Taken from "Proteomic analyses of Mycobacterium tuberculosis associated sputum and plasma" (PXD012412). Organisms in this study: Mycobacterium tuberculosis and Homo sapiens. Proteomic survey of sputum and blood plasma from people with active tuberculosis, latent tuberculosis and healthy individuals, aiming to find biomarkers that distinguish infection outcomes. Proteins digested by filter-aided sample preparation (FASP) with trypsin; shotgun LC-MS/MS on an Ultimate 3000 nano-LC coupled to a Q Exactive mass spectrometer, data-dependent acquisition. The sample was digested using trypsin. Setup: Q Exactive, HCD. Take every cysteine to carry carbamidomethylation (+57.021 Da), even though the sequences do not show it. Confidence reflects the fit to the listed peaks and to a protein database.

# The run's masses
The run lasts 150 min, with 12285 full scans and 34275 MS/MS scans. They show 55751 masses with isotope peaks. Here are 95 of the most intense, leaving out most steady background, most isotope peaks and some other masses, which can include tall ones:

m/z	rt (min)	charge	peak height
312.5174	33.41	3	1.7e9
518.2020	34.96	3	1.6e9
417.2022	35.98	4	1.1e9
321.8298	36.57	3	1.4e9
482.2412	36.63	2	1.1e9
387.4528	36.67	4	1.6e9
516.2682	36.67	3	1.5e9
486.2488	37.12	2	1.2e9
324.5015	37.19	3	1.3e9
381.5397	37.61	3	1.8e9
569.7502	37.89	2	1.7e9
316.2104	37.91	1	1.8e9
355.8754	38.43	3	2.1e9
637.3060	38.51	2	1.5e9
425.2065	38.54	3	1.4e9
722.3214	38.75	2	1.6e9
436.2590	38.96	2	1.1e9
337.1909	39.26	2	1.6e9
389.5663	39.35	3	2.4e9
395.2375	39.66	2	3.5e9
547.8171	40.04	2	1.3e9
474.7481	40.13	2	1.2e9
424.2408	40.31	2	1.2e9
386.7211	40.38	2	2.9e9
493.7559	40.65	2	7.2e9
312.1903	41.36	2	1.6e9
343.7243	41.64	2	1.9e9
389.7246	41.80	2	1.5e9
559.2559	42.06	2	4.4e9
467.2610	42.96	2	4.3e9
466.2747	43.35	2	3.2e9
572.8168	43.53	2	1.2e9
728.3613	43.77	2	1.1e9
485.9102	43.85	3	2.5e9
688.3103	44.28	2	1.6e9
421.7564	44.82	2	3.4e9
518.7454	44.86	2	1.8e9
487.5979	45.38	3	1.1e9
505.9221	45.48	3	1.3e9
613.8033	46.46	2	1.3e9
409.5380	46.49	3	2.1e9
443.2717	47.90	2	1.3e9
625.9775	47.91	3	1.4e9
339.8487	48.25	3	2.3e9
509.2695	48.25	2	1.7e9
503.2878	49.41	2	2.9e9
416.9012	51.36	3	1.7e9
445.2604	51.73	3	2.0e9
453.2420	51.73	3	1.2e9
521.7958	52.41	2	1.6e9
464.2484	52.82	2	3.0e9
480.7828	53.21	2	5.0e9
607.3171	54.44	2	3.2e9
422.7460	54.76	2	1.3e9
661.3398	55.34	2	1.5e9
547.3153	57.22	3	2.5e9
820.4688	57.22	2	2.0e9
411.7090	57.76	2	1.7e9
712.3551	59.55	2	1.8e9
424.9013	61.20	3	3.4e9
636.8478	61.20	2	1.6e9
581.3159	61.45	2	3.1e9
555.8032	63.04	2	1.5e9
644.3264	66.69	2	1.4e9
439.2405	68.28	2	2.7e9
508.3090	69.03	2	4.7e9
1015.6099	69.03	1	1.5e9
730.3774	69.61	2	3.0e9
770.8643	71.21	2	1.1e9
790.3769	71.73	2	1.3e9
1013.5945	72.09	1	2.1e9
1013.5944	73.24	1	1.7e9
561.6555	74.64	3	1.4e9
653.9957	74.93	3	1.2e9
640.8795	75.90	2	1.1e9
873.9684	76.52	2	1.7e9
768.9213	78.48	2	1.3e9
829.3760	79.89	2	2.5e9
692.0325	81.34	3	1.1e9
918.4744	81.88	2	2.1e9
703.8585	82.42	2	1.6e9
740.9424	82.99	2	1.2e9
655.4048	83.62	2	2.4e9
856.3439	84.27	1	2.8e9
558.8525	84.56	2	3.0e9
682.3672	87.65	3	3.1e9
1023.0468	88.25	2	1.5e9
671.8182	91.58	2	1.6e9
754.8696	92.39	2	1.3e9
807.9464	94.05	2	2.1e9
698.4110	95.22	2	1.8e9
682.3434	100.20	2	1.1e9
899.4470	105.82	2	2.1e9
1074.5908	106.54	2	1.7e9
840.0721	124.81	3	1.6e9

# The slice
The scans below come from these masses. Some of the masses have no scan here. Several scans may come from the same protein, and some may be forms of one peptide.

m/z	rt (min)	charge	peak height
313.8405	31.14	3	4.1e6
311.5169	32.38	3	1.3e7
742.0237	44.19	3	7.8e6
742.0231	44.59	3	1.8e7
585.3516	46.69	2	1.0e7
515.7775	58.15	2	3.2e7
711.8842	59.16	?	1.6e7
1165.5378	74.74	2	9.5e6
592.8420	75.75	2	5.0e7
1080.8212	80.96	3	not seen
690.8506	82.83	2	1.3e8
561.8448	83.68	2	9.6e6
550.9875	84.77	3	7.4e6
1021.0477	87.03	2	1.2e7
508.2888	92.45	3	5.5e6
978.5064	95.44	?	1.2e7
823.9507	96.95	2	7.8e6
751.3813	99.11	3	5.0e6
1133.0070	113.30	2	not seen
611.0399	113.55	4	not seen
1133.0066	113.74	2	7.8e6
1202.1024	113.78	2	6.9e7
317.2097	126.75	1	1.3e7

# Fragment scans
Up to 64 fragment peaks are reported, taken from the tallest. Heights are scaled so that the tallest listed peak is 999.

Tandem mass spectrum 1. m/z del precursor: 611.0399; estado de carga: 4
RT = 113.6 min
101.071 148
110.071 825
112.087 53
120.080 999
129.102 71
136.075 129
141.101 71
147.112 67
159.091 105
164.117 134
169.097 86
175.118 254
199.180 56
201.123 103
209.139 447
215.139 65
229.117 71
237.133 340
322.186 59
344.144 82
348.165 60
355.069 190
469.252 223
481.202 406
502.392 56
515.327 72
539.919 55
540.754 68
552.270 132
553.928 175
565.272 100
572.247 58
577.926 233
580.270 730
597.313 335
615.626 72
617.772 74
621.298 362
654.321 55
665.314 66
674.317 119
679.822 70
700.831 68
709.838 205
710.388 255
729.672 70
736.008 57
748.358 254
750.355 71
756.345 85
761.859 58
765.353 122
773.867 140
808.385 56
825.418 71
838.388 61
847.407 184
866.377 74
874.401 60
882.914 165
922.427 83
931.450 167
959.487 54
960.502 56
Top candidate: HVEDVPAFQALGSLNDLQFFR with a calcium ion in place of two protons (+37.947 Da) (unlocalised)
P(correct): 0.90
Other candidates: -
Protein: Zinc-alpha-2-glycoprotein (AZGP1, P25311)
Ions assigned: Q immonium (101.071), H immonium (110.071), R-NH3 immonium (112.087), F immonium (120.080), internal-PA-CO (141.101), internal-PA (169.097), y1 (175.118), internal-SL (201.123), a2 (209.139), internal-VE (229.117), b2 (237.133), y2 (322.186), internal-VED (344.144), b3-H2O (348.165), y3 (469.252), b4 (481.202), b5 (580.270), y4 (597.313), y10++ (617.772), y11-H2O++ (665.314), y11++ (674.317), y12-H2O++ (700.831), y12++ (709.838), y5 (710.388), b7 (748.358), y13-NH3++ (765.353), y13++ (773.867), y14-H2O++ (838.388), y14++ (847.407), b16++ (866.377), y15-NH3++ (874.401), y15++ (882.914), y16-H2O++ (922.427), y16++ (931.450)

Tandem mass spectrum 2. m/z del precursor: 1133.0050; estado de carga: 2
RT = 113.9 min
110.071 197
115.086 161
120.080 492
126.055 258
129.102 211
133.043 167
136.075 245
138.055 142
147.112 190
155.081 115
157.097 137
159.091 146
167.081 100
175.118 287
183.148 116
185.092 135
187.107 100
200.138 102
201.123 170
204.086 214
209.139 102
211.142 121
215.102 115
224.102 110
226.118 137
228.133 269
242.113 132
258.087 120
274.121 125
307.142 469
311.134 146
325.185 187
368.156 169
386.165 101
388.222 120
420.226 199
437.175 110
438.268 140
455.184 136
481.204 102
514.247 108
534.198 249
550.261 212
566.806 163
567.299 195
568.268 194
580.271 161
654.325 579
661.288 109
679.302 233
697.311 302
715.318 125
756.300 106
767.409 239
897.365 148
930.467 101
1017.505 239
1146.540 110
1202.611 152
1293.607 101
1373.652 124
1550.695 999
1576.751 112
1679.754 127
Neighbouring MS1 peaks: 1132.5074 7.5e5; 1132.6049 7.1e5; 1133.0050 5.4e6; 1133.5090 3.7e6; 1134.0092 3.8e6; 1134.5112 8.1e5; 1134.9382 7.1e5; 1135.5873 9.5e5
Top candidate: GSGPSSLEPCFESYISFLCK
P(correct): 0.98
Other candidates: -
Protein: Keratin, type II cytoskeletal 2 oral (KRT76, Q01546) (or a close relative), a common contaminant
Ions assigned: F immonium (120.080), y1-H2O (129.102), C(cam) immonium (133.043), Y immonium (136.075), y1 (147.112), internal-GP (155.081), internal-PS-CO (157.097), internal-PS-H2O (167.081), internal-PS (185.092), internal-SL (201.123), internal-SGP-H2O (224.102), internal-SGP (242.113), internal-PC (258.087), internal-LC (274.121), y2 (307.142), b5-H2O (368.156), b5 (386.165), y3 (420.226), b6-H2O (455.184), internal-PSSLE (514.247), internal-EPCF (534.198), y4-NH3 (550.261), y4 (567.299), b7-H2O (568.268), y5 (654.325), b8-H2O (697.311), b8 (715.318), y6 (767.409), y7 (930.467), y8 (1017.505), y9 (1146.540), y10 (1293.607), y12 (1550.695), y13 (1679.754)

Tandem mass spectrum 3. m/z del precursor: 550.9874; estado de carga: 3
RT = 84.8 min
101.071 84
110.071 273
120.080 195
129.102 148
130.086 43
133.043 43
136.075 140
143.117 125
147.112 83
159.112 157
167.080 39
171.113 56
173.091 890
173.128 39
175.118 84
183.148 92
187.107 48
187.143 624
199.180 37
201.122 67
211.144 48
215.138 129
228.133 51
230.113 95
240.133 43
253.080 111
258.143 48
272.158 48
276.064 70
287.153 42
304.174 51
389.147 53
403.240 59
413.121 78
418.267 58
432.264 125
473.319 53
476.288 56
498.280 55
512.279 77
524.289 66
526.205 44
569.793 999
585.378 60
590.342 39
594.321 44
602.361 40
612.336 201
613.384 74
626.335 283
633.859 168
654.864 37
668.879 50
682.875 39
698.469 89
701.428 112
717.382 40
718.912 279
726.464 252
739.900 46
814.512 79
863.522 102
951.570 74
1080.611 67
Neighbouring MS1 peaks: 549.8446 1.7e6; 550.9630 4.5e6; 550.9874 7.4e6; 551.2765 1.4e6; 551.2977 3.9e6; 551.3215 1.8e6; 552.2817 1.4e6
Top candidate: TLGISVEHLVEGLRK
P(correct): 0.99
Other candidates: -
Protein: Secretoglobin family 3A member 2 (SCGB3A2, Q96PL1)
Ions assigned: H immonium (110.071), y1-H2O (129.102), y1-NH3 (130.086), y1 (147.112), a2 (187.143), b2 (215.138), internal-GIS-H2O (240.133), internal-GIS (258.143), b3 (272.158), y4 (473.319), y8++ (476.288), y10++ (590.342), y5 (602.361), y11++ (633.859), y6 (701.428), y13++ (718.912), y7 (814.512), y8 (951.570), y9 (1080.611)

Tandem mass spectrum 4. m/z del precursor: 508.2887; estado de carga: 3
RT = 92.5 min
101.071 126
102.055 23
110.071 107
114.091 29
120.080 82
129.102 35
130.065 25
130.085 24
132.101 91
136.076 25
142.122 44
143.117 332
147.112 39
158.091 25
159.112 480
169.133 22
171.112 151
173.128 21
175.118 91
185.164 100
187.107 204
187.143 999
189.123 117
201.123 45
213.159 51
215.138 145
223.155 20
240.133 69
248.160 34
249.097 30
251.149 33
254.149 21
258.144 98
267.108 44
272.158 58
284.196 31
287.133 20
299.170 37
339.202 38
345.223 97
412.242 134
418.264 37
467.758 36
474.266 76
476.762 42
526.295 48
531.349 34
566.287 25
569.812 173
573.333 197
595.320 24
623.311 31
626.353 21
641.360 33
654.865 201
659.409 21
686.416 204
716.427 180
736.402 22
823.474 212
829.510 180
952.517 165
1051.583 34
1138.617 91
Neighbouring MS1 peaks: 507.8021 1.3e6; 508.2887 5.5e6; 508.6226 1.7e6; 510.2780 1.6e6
Compared with scan 3, this peptide measures about 128.10 Da lighter. Shared peaks include that scan's b2 and b3. Shifted by that mass: scan 3's y4 to 345.223 (y3 here), y5 to 474.266 (y4 here), y6 to 573.333 (y5 here), y7 to 686.416 (y6 here), y8 to 823.474 (y7 here).
Top candidate: TLGISVEHLVEGLR
P(correct): 0.99
Other candidates: -
Protein: Secretoglobin family 3A member 2 (SCGB3A2, Q96PL1)
Ions assigned: E immonium (102.055), H immonium (110.071), internal-LG-CO (143.117), y1-NH3 (158.091), internal-SV-CO (159.112), internal-LG (171.112), internal-IS-CO (173.128), y1 (175.118), internal-LV-CO (185.164), internal-SV (187.107), a2 (187.143), internal-IS (201.123), internal-LV (213.159), b2 (215.138), internal-HL-CO (223.155), internal-GIS-H2O (240.133), internal-EH-H2O (249.097), internal-HL (251.149), b3-H2O (254.149), internal-GIS (258.144), internal-EH (267.108), b3 (272.158), internal-LGI (284.196), y3 (345.223), y7++ (412.242), y8-H2O++ (467.758), y4 (474.266), y8++ (476.762), y9++ (526.295), y10++ (569.812), y5 (573.333), y11++ (626.353), y12++ (654.865), y6 (686.416), y7 (823.474), y8 (952.517), y9 (1051.583), y10 (1138.617)

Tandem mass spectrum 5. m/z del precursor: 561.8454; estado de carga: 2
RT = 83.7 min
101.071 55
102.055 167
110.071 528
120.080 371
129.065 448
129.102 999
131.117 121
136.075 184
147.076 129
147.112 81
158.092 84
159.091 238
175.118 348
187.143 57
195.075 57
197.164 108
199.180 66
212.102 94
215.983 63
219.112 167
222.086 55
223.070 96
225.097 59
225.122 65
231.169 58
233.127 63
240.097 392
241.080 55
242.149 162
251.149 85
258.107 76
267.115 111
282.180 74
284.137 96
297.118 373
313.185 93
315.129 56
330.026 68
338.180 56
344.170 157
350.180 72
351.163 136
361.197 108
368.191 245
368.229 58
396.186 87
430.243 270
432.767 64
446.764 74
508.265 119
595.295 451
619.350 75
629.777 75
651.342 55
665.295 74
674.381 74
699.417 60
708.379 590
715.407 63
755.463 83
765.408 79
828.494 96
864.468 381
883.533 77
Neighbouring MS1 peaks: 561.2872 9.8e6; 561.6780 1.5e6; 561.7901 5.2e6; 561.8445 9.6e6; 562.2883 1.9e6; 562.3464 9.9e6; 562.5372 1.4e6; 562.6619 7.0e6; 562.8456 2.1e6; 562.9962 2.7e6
Top candidate: KLLEALSHLV
P(correct): 0.60
Other candidates: -
Protein: Secretoglobin family 3A member 2 (SCGB3A2, Q96PL1), if the peptide is right
Ions assigned: E immonium (102.055), H immonium (110.071), y2 (231.169), y3 (368.229), b8++ (446.764), b7 (755.463)
Probably co-isolated: EQGVLSFWR (2+, m/z 561.29): y1 (175.118), b2 (258.107), b3 (315.129), y2 (361.197), y3 (508.265), y4 (595.295), y5 (708.379), y7 (864.468)

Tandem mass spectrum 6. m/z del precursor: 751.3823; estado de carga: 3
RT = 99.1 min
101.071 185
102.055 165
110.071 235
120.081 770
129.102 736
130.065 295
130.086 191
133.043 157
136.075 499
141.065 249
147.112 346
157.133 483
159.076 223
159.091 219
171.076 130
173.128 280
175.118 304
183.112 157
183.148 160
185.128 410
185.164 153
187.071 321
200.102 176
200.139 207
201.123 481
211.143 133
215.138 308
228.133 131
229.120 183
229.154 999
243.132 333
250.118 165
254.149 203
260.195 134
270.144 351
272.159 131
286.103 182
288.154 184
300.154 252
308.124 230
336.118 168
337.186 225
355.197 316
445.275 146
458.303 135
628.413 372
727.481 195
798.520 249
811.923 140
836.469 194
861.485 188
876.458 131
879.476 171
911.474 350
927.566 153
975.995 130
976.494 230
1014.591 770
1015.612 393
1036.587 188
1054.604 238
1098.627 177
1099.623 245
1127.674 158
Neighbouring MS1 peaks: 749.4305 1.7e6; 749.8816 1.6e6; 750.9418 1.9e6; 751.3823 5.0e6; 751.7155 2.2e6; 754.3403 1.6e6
Top candidate: ADLEAQVESLKEELM[Oxidation]CLKK at M+2
P(correct): 0.75
Other candidates: -
Protein: Keratin, type I cuticular Ha6 (KRT36, O76013) (or a close relative), a common contaminant, if the peptide is right
Ions assigned: Q immonium (101.071), E immonium (102.055), y1-H2O (129.102), y1-NH3 (130.086), C(cam) immonium (133.043), y1 (147.112), a2 (159.076), b2 (187.071), a3 (272.159), b3 (300.154), y13++ (811.923), y15-CH4SO++ (879.476), y15++ (911.474), y16++ (975.995), y16++ isotope (976.494)

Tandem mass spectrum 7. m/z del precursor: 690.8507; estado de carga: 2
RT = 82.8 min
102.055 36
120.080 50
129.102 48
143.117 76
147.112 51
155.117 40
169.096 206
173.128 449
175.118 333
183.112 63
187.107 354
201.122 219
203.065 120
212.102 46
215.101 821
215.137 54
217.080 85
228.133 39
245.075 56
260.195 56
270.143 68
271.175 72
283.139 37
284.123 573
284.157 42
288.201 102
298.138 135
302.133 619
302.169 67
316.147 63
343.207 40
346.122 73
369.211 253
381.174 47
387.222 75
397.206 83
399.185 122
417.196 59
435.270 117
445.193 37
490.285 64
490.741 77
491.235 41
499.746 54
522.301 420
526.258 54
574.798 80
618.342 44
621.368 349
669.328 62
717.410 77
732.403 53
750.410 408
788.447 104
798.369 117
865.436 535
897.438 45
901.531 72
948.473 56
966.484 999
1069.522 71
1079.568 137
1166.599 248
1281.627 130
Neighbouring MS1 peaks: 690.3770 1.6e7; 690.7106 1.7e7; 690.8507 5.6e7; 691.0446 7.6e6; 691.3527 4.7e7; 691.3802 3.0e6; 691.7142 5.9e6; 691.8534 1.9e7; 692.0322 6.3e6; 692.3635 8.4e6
Top candidate: VDSLTDEVSFLR
P(correct): 0.99
Other candidates: -
Protein: Keratin, type II cytoskeletal 2 oral (KRT76, Q01546) (or a close relative), a common contaminant
Ions assigned: E immonium (102.055), F immonium (120.080), internal-SL-CO (173.128), y1 (175.118), internal-SL-H2O (183.112), a2 (187.107), internal-SL (201.122), internal-DS (203.065), b2 (215.101), internal-LT (215.137), internal-TD (217.080), internal-DE (245.075), y2-NH3 (271.175), b3-H2O (284.123), internal-SLT-H2O (284.157), y2 (288.201), internal-DSL-H2O (298.138), b3 (302.133), internal-SLT (302.169), internal-DSL (316.147), internal-TDE (346.122), b4-H2O (397.206), internal-DSLT (417.196), y3 (435.270), internal-TDEV (445.193), y4 (522.301), y10-H2O++ (574.798), y5 (621.368), y6-H2O (732.403), y6 (750.410), y7 (865.436), y8-H2O (948.473), y8 (966.484), y9 (1079.568), y10 (1166.599), y11 (1281.627)

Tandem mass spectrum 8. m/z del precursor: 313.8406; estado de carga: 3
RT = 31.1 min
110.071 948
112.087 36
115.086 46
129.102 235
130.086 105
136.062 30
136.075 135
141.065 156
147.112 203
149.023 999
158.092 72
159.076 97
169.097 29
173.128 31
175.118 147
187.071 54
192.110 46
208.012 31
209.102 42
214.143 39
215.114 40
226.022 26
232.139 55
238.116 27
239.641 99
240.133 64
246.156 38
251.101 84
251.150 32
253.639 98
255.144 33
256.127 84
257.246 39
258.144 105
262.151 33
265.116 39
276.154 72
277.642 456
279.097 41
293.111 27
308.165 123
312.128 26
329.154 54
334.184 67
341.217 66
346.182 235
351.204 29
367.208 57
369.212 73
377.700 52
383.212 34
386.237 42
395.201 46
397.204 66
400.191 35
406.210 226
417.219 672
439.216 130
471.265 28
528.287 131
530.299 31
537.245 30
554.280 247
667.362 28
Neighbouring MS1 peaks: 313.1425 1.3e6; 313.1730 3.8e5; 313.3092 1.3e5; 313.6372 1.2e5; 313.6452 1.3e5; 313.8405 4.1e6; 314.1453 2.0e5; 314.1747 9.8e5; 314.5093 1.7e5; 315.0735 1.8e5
Top candidate: KGSLHANGR
P(correct): 0.99
Other candidates: -
Protein: Ceruloplasmin (CP, P00450)
Ions assigned: H immonium (110.071), R-NH3 immonium (112.087), y1-NH3 (158.092), b2-NH3 (169.097), y1 (175.118), internal-HA (209.102), y2-NH3 (215.114), y2 (232.139), internal-GSL-H2O (240.133), internal-LH (251.150), b5-NH3++ (253.639), b3-H2O (255.144), b3-NH3 (256.127), internal-GSL (258.144), b5++ (262.151), y5++ (277.642), prec-NH3+++ (308.165), y3-NH3 (329.154), y6++ (334.184), y3 (346.182), b4-NH3 (369.212), y7++ (377.700), b4 (386.237), internal-GSLH (395.201), y8-H2O++ (397.204), y4-NH3 (400.191), y8++ (406.210), y4 (417.219), y5 (554.280), y6 (667.362)

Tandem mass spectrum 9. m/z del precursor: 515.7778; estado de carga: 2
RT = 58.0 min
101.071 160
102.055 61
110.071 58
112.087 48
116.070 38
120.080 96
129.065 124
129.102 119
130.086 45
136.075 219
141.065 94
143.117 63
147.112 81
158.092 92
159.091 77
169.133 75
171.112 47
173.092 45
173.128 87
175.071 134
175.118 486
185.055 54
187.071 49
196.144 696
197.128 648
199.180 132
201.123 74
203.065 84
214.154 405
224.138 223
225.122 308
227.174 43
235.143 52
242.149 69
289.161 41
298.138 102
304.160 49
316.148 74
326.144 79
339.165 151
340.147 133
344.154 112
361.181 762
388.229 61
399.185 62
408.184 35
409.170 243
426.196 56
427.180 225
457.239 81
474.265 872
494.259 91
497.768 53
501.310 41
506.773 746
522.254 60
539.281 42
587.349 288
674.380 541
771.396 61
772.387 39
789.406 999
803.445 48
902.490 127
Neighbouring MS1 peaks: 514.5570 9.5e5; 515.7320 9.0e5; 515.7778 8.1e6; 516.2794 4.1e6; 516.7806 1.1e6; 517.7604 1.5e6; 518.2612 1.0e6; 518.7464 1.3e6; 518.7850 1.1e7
Top candidate: QLDSLLGER
P(correct): 0.99
Other candidates: -
Protein: Keratin, type II cytoskeletal 2 oral (KRT76, Q01546) (or a close relative), a common contaminant
Ions assigned: a1 (101.071), E immonium (102.055), R-NH3 immonium (112.087), internal-LG-CO (143.117), y1-NH3 (158.092), internal-LG (171.112), internal-SL-CO (173.128), internal-DS-CO (175.071), y1 (175.118), internal-DS-H2O (185.055), internal-GE (187.071), internal-LL-CO (199.180), internal-SL (201.123), internal-DS (203.065), a2 (214.154), b2-H2O (224.138), b2-NH3 (225.122), internal-LL (227.174), b2 (242.149), internal-LDS-H2O (298.138), y2 (304.160), internal-LDS (316.148), b3-H2O (339.165), b3-NH3 (340.147), y3-NH3 (344.154), y3 (361.181), b4-H2O (426.196), b4-NH3 (427.180), y4-NH3 (457.239), y4 (474.265), prec-H2O++ (506.773), b5-H2O (539.281), y5 (587.349), y6 (674.380), y7-H2O (771.396), y7-NH3 (772.387), y7 (789.406), y8 (902.490)

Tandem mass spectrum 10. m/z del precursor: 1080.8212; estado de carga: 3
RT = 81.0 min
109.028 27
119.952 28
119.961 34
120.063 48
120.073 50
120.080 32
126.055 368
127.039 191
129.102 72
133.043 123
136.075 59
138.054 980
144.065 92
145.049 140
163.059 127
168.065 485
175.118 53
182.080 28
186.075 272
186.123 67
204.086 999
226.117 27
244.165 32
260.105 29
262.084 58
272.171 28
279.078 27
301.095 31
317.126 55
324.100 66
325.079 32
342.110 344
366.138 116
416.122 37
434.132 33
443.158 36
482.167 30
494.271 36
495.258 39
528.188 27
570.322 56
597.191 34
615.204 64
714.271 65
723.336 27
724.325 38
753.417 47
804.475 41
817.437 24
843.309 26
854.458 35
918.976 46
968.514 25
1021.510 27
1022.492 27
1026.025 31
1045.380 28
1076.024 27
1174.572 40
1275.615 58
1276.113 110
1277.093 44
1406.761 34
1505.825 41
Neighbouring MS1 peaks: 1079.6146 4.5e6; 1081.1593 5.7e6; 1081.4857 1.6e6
Top candidate: unidentified

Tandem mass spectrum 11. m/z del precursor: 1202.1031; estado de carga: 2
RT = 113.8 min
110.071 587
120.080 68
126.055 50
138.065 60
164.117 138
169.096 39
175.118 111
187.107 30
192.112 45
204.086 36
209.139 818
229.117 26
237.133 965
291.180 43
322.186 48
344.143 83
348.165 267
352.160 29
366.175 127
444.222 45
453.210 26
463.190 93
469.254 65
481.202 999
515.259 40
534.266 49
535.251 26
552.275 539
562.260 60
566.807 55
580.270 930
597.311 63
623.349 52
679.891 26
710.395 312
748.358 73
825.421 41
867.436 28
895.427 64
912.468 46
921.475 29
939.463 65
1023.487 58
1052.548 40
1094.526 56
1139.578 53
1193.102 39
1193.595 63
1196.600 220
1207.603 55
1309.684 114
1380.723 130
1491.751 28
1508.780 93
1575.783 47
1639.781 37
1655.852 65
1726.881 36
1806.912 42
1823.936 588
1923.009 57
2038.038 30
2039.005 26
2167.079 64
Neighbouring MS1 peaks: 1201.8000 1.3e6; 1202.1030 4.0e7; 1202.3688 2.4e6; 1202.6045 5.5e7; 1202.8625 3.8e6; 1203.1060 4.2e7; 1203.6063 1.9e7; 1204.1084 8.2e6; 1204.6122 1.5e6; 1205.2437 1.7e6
Compared with scan 1, the neutral mass is about 37.94 Da lighter. Recurring here: scan 1's b4, b5, b7, y1, y2, y3, y4 and y5. Shifted by that mass, divided by the ion's charge: that scan's y16++ to 912.468.
Top candidate: HVEDVPAFQALGSLNDLQFFR
P(correct): 0.99
Other candidates: -
Protein: Zinc-alpha-2-glycoprotein (AZGP1, P25311)
Ions assigned: H immonium (110.071), F immonium (120.080), internal-PA (169.096), y1 (175.118), a2 (209.139), internal-VE (229.117), b2 (237.133), y2 (322.186), internal-VED (344.143), b3-H2O (348.165), b3 (366.175), internal-PAFQ (444.222), a4 (453.210), b4-H2O (463.190), y3 (469.254), b4 (481.202), internal-PAFQA (515.259), a5 (552.275), b5-H2O (562.260), b5 (580.270), y4 (597.311), y5 (710.395), b7 (748.358), y6 (825.421), a8 (867.436), b8 (895.427), y16++ (912.468), y7 (939.463), b9 (1023.487), y8 (1052.548), b10 (1094.526), y9 (1139.578), prec-H2O++ (1193.102), prec-NH3++ (1193.595), y10 (1196.600), b11 (1207.603), y11 (1309.684), y12 (1380.723), y13-NH3 (1491.751), y13 (1508.780), y14 (1655.852), y15 (1726.881), y16 (1823.936), y17 (1923.009), y18 (2038.038), y19 (2167.079)

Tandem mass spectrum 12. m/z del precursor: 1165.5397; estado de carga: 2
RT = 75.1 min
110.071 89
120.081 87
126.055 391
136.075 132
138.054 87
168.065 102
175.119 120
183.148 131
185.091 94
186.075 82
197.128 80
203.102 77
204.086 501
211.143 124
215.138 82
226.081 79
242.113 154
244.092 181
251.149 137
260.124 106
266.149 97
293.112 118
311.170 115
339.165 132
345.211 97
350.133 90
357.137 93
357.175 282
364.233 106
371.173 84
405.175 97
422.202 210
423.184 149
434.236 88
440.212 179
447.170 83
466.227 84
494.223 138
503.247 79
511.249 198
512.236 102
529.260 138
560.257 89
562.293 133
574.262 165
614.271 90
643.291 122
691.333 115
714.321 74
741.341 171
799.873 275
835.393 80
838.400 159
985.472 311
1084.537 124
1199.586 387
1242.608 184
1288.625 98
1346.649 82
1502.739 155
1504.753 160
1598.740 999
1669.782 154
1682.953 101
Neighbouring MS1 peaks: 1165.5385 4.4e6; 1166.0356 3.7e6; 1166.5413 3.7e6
Top candidate: ENLT[HexNAc]APGSDSAVFFEQGTTR
P(correct): 0.90
Other candidates: -
Protein: Ceruloplasmin (CP, P00450)
Ions assigned: F immonium (120.081), y1 (175.119), b2-H2O (226.081), internal-PGS (242.113), b2 (244.092), internal-GTT (260.124), b3-H2O (339.165), internal-PGSD (357.137), b3 (357.175), internal-FEQ (405.175), y4 (434.236), y5 (562.293), b4-H2O (643.291), y6 (691.333), b5-H2O (714.321), y15++ (799.873), y16++ (835.393), y7 (838.400), y8 (985.472), y9 (1084.537), y11 (1242.608), y15 (1598.740), y16 (1669.782)

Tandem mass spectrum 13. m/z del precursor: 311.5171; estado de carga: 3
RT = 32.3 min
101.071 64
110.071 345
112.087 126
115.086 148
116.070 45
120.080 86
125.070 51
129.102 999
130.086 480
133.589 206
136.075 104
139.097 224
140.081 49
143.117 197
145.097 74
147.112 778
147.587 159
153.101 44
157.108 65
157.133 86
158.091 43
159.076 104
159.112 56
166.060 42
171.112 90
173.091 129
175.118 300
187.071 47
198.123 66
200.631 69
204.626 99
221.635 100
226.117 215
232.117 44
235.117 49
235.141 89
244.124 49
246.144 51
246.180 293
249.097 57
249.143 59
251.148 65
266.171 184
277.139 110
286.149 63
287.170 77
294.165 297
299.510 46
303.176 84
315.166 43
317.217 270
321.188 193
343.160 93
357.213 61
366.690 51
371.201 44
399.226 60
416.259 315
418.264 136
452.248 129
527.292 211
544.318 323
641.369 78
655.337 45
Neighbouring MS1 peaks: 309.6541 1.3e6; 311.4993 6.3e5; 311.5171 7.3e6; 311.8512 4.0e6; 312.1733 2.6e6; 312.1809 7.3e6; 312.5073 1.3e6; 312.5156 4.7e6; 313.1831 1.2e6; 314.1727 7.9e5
Top candidate: unassigned

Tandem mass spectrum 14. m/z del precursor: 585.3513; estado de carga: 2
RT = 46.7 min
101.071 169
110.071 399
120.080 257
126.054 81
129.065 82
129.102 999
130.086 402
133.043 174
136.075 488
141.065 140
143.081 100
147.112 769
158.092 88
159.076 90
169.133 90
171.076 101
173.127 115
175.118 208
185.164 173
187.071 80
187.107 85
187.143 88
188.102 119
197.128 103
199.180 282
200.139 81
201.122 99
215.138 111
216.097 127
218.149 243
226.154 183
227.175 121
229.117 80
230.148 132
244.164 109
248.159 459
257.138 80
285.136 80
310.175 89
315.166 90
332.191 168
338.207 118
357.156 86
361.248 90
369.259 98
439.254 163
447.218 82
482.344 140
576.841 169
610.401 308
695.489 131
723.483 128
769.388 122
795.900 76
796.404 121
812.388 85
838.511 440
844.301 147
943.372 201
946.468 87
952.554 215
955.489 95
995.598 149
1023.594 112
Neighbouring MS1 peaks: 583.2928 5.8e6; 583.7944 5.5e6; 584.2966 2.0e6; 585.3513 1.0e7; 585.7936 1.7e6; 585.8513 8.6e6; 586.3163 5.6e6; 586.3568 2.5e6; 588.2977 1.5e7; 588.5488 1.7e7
Top candidate: RLVLQIDNAK
P(correct): 0.99
Other candidates: -
Protein: Keratin, type I cuticular Ha6 (KRT36, O76013) (or a close relative), a common contaminant
Ions assigned: Q immonium (101.071), y1-H2O (129.102), y1-NH3 (130.086), y1 (147.112), y2-H2O (200.139), y2-NH3 (201.122), y2 (218.149), y3-NH3 (315.166), y3 (332.191), b3 (369.259), y4 (447.218), b4 (482.344), prec-NH3++ (576.841), b5 (610.401), a6 (695.489), b6 (723.483), b7 (838.511), b8 (952.554), a9 (995.598), b9 (1023.594)

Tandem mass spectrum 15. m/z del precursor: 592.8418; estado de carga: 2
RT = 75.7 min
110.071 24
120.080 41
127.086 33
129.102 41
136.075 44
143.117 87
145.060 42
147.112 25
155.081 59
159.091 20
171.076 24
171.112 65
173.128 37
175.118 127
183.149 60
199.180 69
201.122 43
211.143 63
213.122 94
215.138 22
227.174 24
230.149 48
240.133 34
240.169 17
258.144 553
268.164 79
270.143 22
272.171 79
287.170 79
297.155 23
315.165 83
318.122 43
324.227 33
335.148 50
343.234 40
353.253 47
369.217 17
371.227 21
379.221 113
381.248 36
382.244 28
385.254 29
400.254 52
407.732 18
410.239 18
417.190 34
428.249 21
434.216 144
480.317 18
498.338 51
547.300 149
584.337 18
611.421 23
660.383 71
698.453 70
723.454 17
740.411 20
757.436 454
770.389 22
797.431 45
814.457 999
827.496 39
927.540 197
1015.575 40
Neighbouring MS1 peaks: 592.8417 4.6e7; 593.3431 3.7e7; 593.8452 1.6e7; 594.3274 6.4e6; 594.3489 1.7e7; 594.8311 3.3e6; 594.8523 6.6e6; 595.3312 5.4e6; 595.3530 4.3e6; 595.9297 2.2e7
Top candidate: SGLIGPLIVCR
P(correct): 0.99
Other candidates: -
Protein: Ceruloplasmin (CP, P00450)
Ions assigned: internal-GP-CO (127.086), internal-GL-CO (143.117), b2 (145.060), internal-GP (155.081), internal-GL (171.112), y1 (175.118), internal-PL-CO (183.149), internal-LI-CO (199.180), internal-PL (211.143), internal-LI (227.174), a3 (230.149), b3-H2O (240.133), b3 (258.144), internal-IGP (268.164), y2-NH3 (318.122), internal-PLI (324.227), y2 (335.148), a4 (343.234), b4 (371.227), y6++ (379.221), internal-LIGP (381.248), a5 (400.254), y7++ (407.732), b5-H2O (410.239), y3-NH3 (417.190), b5 (428.249), y3 (434.216), y4 (547.300), y5 (660.383), y6-NH3 (740.411), y6 (757.436), y7-NH3 (797.431), y7 (814.457), y8 (927.540)

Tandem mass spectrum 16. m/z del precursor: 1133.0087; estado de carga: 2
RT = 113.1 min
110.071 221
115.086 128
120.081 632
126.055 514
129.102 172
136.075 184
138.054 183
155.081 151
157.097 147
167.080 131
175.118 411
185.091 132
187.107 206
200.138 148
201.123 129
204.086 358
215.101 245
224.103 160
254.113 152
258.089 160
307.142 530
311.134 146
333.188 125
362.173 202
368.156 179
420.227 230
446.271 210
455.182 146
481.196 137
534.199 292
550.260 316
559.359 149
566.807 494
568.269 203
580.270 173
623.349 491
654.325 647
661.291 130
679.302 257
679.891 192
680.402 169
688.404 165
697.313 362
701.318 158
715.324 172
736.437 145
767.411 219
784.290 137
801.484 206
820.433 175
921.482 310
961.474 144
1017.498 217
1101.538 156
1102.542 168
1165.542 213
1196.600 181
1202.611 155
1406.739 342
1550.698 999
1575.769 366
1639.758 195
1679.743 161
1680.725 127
The same precursor as scan 2. The peaks in common include scan 2's b8, y2, y3, y5, y6, y8, y12 and y13.
Top candidate: GSGPSSLEPCFESYISFLCK
P(correct): 0.90
Other candidates: -
Protein: Keratin, type II cytoskeletal 2 oral (KRT76, Q01546) (or a close relative), a common contaminant
Ions assigned: F immonium (120.081), y1-H2O (129.102), Y immonium (136.075), y2 (307.142), b5-H2O (368.156), y3 (420.227), b6-H2O (455.182), internal-EPCF (534.199), b7-H2O (568.269), y5 (654.325), b8-H2O (697.313), b8 (715.324), y6 (767.411), internal-PCFESY (784.290), y8 (1017.498), y12 (1550.698), y13 (1679.743), b16-H2O (1680.725)

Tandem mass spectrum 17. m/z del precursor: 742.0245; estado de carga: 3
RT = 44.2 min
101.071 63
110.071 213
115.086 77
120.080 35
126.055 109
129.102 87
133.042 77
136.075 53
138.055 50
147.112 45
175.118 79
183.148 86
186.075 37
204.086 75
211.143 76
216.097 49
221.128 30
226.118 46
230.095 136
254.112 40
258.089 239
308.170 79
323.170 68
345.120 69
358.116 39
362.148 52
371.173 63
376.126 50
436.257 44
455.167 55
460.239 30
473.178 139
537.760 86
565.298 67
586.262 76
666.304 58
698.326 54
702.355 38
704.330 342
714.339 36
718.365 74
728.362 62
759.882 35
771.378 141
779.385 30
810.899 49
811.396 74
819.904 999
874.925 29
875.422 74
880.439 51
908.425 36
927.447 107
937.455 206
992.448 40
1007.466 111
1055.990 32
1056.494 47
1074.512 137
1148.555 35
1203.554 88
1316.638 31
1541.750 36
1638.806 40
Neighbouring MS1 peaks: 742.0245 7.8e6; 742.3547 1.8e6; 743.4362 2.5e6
Top candidate: IPCSQPPQIEHGTIN[HexNAc]SSR
P(correct): 0.65
Other candidates: IPCSQPPQIEHGTINSS[HexNAc]R (confidence 0.10); IPCSQPPQIEHGTINS[HexNAc]SR (confidence 0.10)
Protein: Complement factor H (CFH, P08603)
Ions assigned (top candidate): Q immonium (101.071), H immonium (110.071), C(cam) immonium (133.042), y1 (175.118), a2 (183.148), b2 (211.143), internal-SQ (216.097), internal-QP (226.118), internal-PC-CO (230.095), internal-PC (258.089), internal-QPP (323.170), internal-PCS (345.120), internal-CSQ-H2O (358.116), b3 (371.173), internal-CSQ (376.126), internal-PCSQ (473.178), y8++ (537.760), internal-PPQIE (565.298), b5 (586.262), y4 (666.304), internal-PPQIEH (702.355), y17+++ (704.330), b13-H2O++ (714.339), y12++ (771.378), y5 (779.385), y13-H2O++ (810.899), y13-NH3++ (811.396), y13++ (819.904), y14-H2O++ (874.925), y14-NH3++ (875.422), y6 (880.439), b8 (908.425), y15++ (927.447), y7 (937.455), y16++ (1007.466), y17++ (1055.990), y8-H2O (1056.494), y8 (1074.512), y9 (1203.554), y10 (1316.638), y12 (1541.750), y13 (1638.806)

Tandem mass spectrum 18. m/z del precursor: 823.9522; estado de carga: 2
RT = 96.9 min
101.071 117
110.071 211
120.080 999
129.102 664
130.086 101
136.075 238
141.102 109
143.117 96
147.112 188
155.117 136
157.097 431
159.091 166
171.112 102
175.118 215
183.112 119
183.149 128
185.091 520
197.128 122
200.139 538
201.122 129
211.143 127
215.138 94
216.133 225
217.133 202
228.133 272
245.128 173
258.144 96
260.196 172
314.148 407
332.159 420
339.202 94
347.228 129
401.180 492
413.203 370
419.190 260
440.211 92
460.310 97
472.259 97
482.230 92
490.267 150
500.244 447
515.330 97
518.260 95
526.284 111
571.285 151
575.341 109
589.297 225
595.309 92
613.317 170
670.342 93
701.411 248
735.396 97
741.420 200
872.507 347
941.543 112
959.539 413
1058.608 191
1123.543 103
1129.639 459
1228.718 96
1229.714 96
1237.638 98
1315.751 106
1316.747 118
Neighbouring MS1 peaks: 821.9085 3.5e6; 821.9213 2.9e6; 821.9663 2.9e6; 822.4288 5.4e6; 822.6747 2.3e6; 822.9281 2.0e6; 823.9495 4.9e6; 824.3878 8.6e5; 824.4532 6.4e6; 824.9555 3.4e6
Top candidate: SPFSVAVSPSLDLSKI
P(correct): 0.99
Other candidates: -
Protein: Filamin-A (FLNA, P21333)
Ions assigned: F immonium (120.080), internal-VA-CO (143.117), a2 (157.097), internal-VA (171.112), internal-SL-H2O (183.112), b2 (185.091), internal-SL (201.122), internal-SK (216.133), internal-PF-CO (217.133), internal-PF (245.128), internal-SVA (258.144), y2 (260.196), b3-H2O (314.148), b3 (332.159), y3 (347.228), b4-H2O (401.180), internal-PSLD (413.203), b4 (419.190), y4 (460.310), a5 (490.267), b5-H2O (500.244), b5 (518.260), internal-PSLDL (526.284), b6-H2O (571.285), y5 (575.341), b6 (589.297), internal-PSLDLS (613.317), y8 (872.507), y9 (959.539), y10 (1058.608), y11 (1129.639), y12 (1228.718), y12 isotope (1229.714), y13 (1315.751), y13 isotope (1316.747)

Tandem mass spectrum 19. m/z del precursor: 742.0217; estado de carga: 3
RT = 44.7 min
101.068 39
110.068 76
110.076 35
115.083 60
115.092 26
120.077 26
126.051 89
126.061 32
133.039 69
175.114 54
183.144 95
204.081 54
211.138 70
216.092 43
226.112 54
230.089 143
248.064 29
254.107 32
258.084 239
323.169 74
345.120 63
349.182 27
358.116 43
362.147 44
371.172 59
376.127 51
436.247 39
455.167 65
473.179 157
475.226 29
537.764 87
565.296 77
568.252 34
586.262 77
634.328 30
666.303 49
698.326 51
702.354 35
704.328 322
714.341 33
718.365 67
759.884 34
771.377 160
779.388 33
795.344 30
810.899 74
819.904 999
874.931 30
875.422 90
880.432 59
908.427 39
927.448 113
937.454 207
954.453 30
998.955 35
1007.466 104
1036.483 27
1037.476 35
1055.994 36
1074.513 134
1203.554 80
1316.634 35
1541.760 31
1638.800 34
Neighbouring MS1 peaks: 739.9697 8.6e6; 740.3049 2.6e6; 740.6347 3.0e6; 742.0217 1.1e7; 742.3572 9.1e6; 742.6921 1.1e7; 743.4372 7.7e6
Top candidate: IPCSQPPQIEHGTIN[HexNAc]SSR
P(correct): 0.85
Other candidates: -
Protein: Complement factor H (CFH, P08603)
Ions assigned: internal-QPP (323.169), internal-PCS (345.120), y3 (349.182), internal-CSQ-H2O (358.116), b3 (371.172), internal-CSQ (376.127), internal-PCSQ (473.179), y8++ (537.764), internal-PPQIE (565.296), b5-H2O (568.252), b5 (586.262), y4 (666.303), internal-PPQIEH (702.354), y17+++ (704.328), b13-H2O++ (714.341), y12++ (771.377), y5 (779.388), y13-H2O++ (810.899), y13++ (819.904), y14-H2O++ (874.931), y14-NH3++ (875.422), y6 (880.432), b8 (908.427), y15++ (927.448), y7 (937.454), y16-NH3++ (998.955), y16++ (1007.466), y17++ (1055.994), y8 (1074.513), y9 (1203.554), y10 (1316.634), y12 (1541.760), y13 (1638.800)

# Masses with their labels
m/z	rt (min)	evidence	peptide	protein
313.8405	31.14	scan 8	KGSLHANGR	CP
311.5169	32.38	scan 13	unassigned	-
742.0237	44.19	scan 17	IPCSQPPQIEHGTIN[HexNAc]SSR (site uncertain)	CFH
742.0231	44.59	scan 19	IPCSQPPQIEHGTIN[HexNAc]SSR	CFH
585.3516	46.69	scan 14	RLVLQIDNAK	KRT36 (or a close relative), a contaminant
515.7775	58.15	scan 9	QLDSLLGER	KRT76 (or a close relative), a contaminant
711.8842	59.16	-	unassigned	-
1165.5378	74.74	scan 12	ENLT[HexNAc]APGSDSAVFFEQGTTR	CP
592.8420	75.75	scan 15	SGLIGPLIVCR	CP
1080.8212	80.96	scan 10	unassigned	-
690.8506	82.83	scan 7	VDSLTDEVSFLR	KRT76 (or a close relative), a contaminant
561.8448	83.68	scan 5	KLLEALSHLV (uncertain)	SCGB3A2, if the peptide is right
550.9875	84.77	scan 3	TLGISVEHLVEGLRK	SCGB3A2
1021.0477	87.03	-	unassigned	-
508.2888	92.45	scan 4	TLGISVEHLVEGLR	SCGB3A2
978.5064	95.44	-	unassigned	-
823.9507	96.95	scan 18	SPFSVAVSPSLDLSKI	FLNA
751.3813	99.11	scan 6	ADLEAQVESLKEELM[Oxidation]CLKK at M+2 (uncertain)	KRT36 (or a close relative), a contaminant, if the peptide is right
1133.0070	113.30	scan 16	GSGPSSLEPCFESYISFLCK	KRT76 (or a close relative), a contaminant
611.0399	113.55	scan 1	HVEDVPAFQALGSLNDLQFFR + a calcium ion in place of two protons (+37.947 Da) (site open)	AZGP1
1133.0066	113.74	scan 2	GSGPSSLEPCFESYISFLCK	KRT76 (or a close relative), a contaminant
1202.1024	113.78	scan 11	HVEDVPAFQALGSLNDLQFFR	AZGP1
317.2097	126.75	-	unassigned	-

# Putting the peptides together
- Scans 2, 7, 9 and 16: 3 peptides of Keratin, type II cytoskeletal 2 oral (KRT76, Q01546), a common contaminant. These scans cover residues 224-252 and 308-319 of its 638 residues.
- Scans 3 and 4: 2 peptides of Secretoglobin family 3A member 2 (SCGB3A2, Q96PL1). These scans cover residues 55-69 of its 93 residues. Scan 5 may belong here too.
- Scans 8, 12 and 15: 3 peptides of Ceruloplasmin (CP, P00450). These scans cover residues 396-415, 562-570 and 891-901 of its 1065 residues.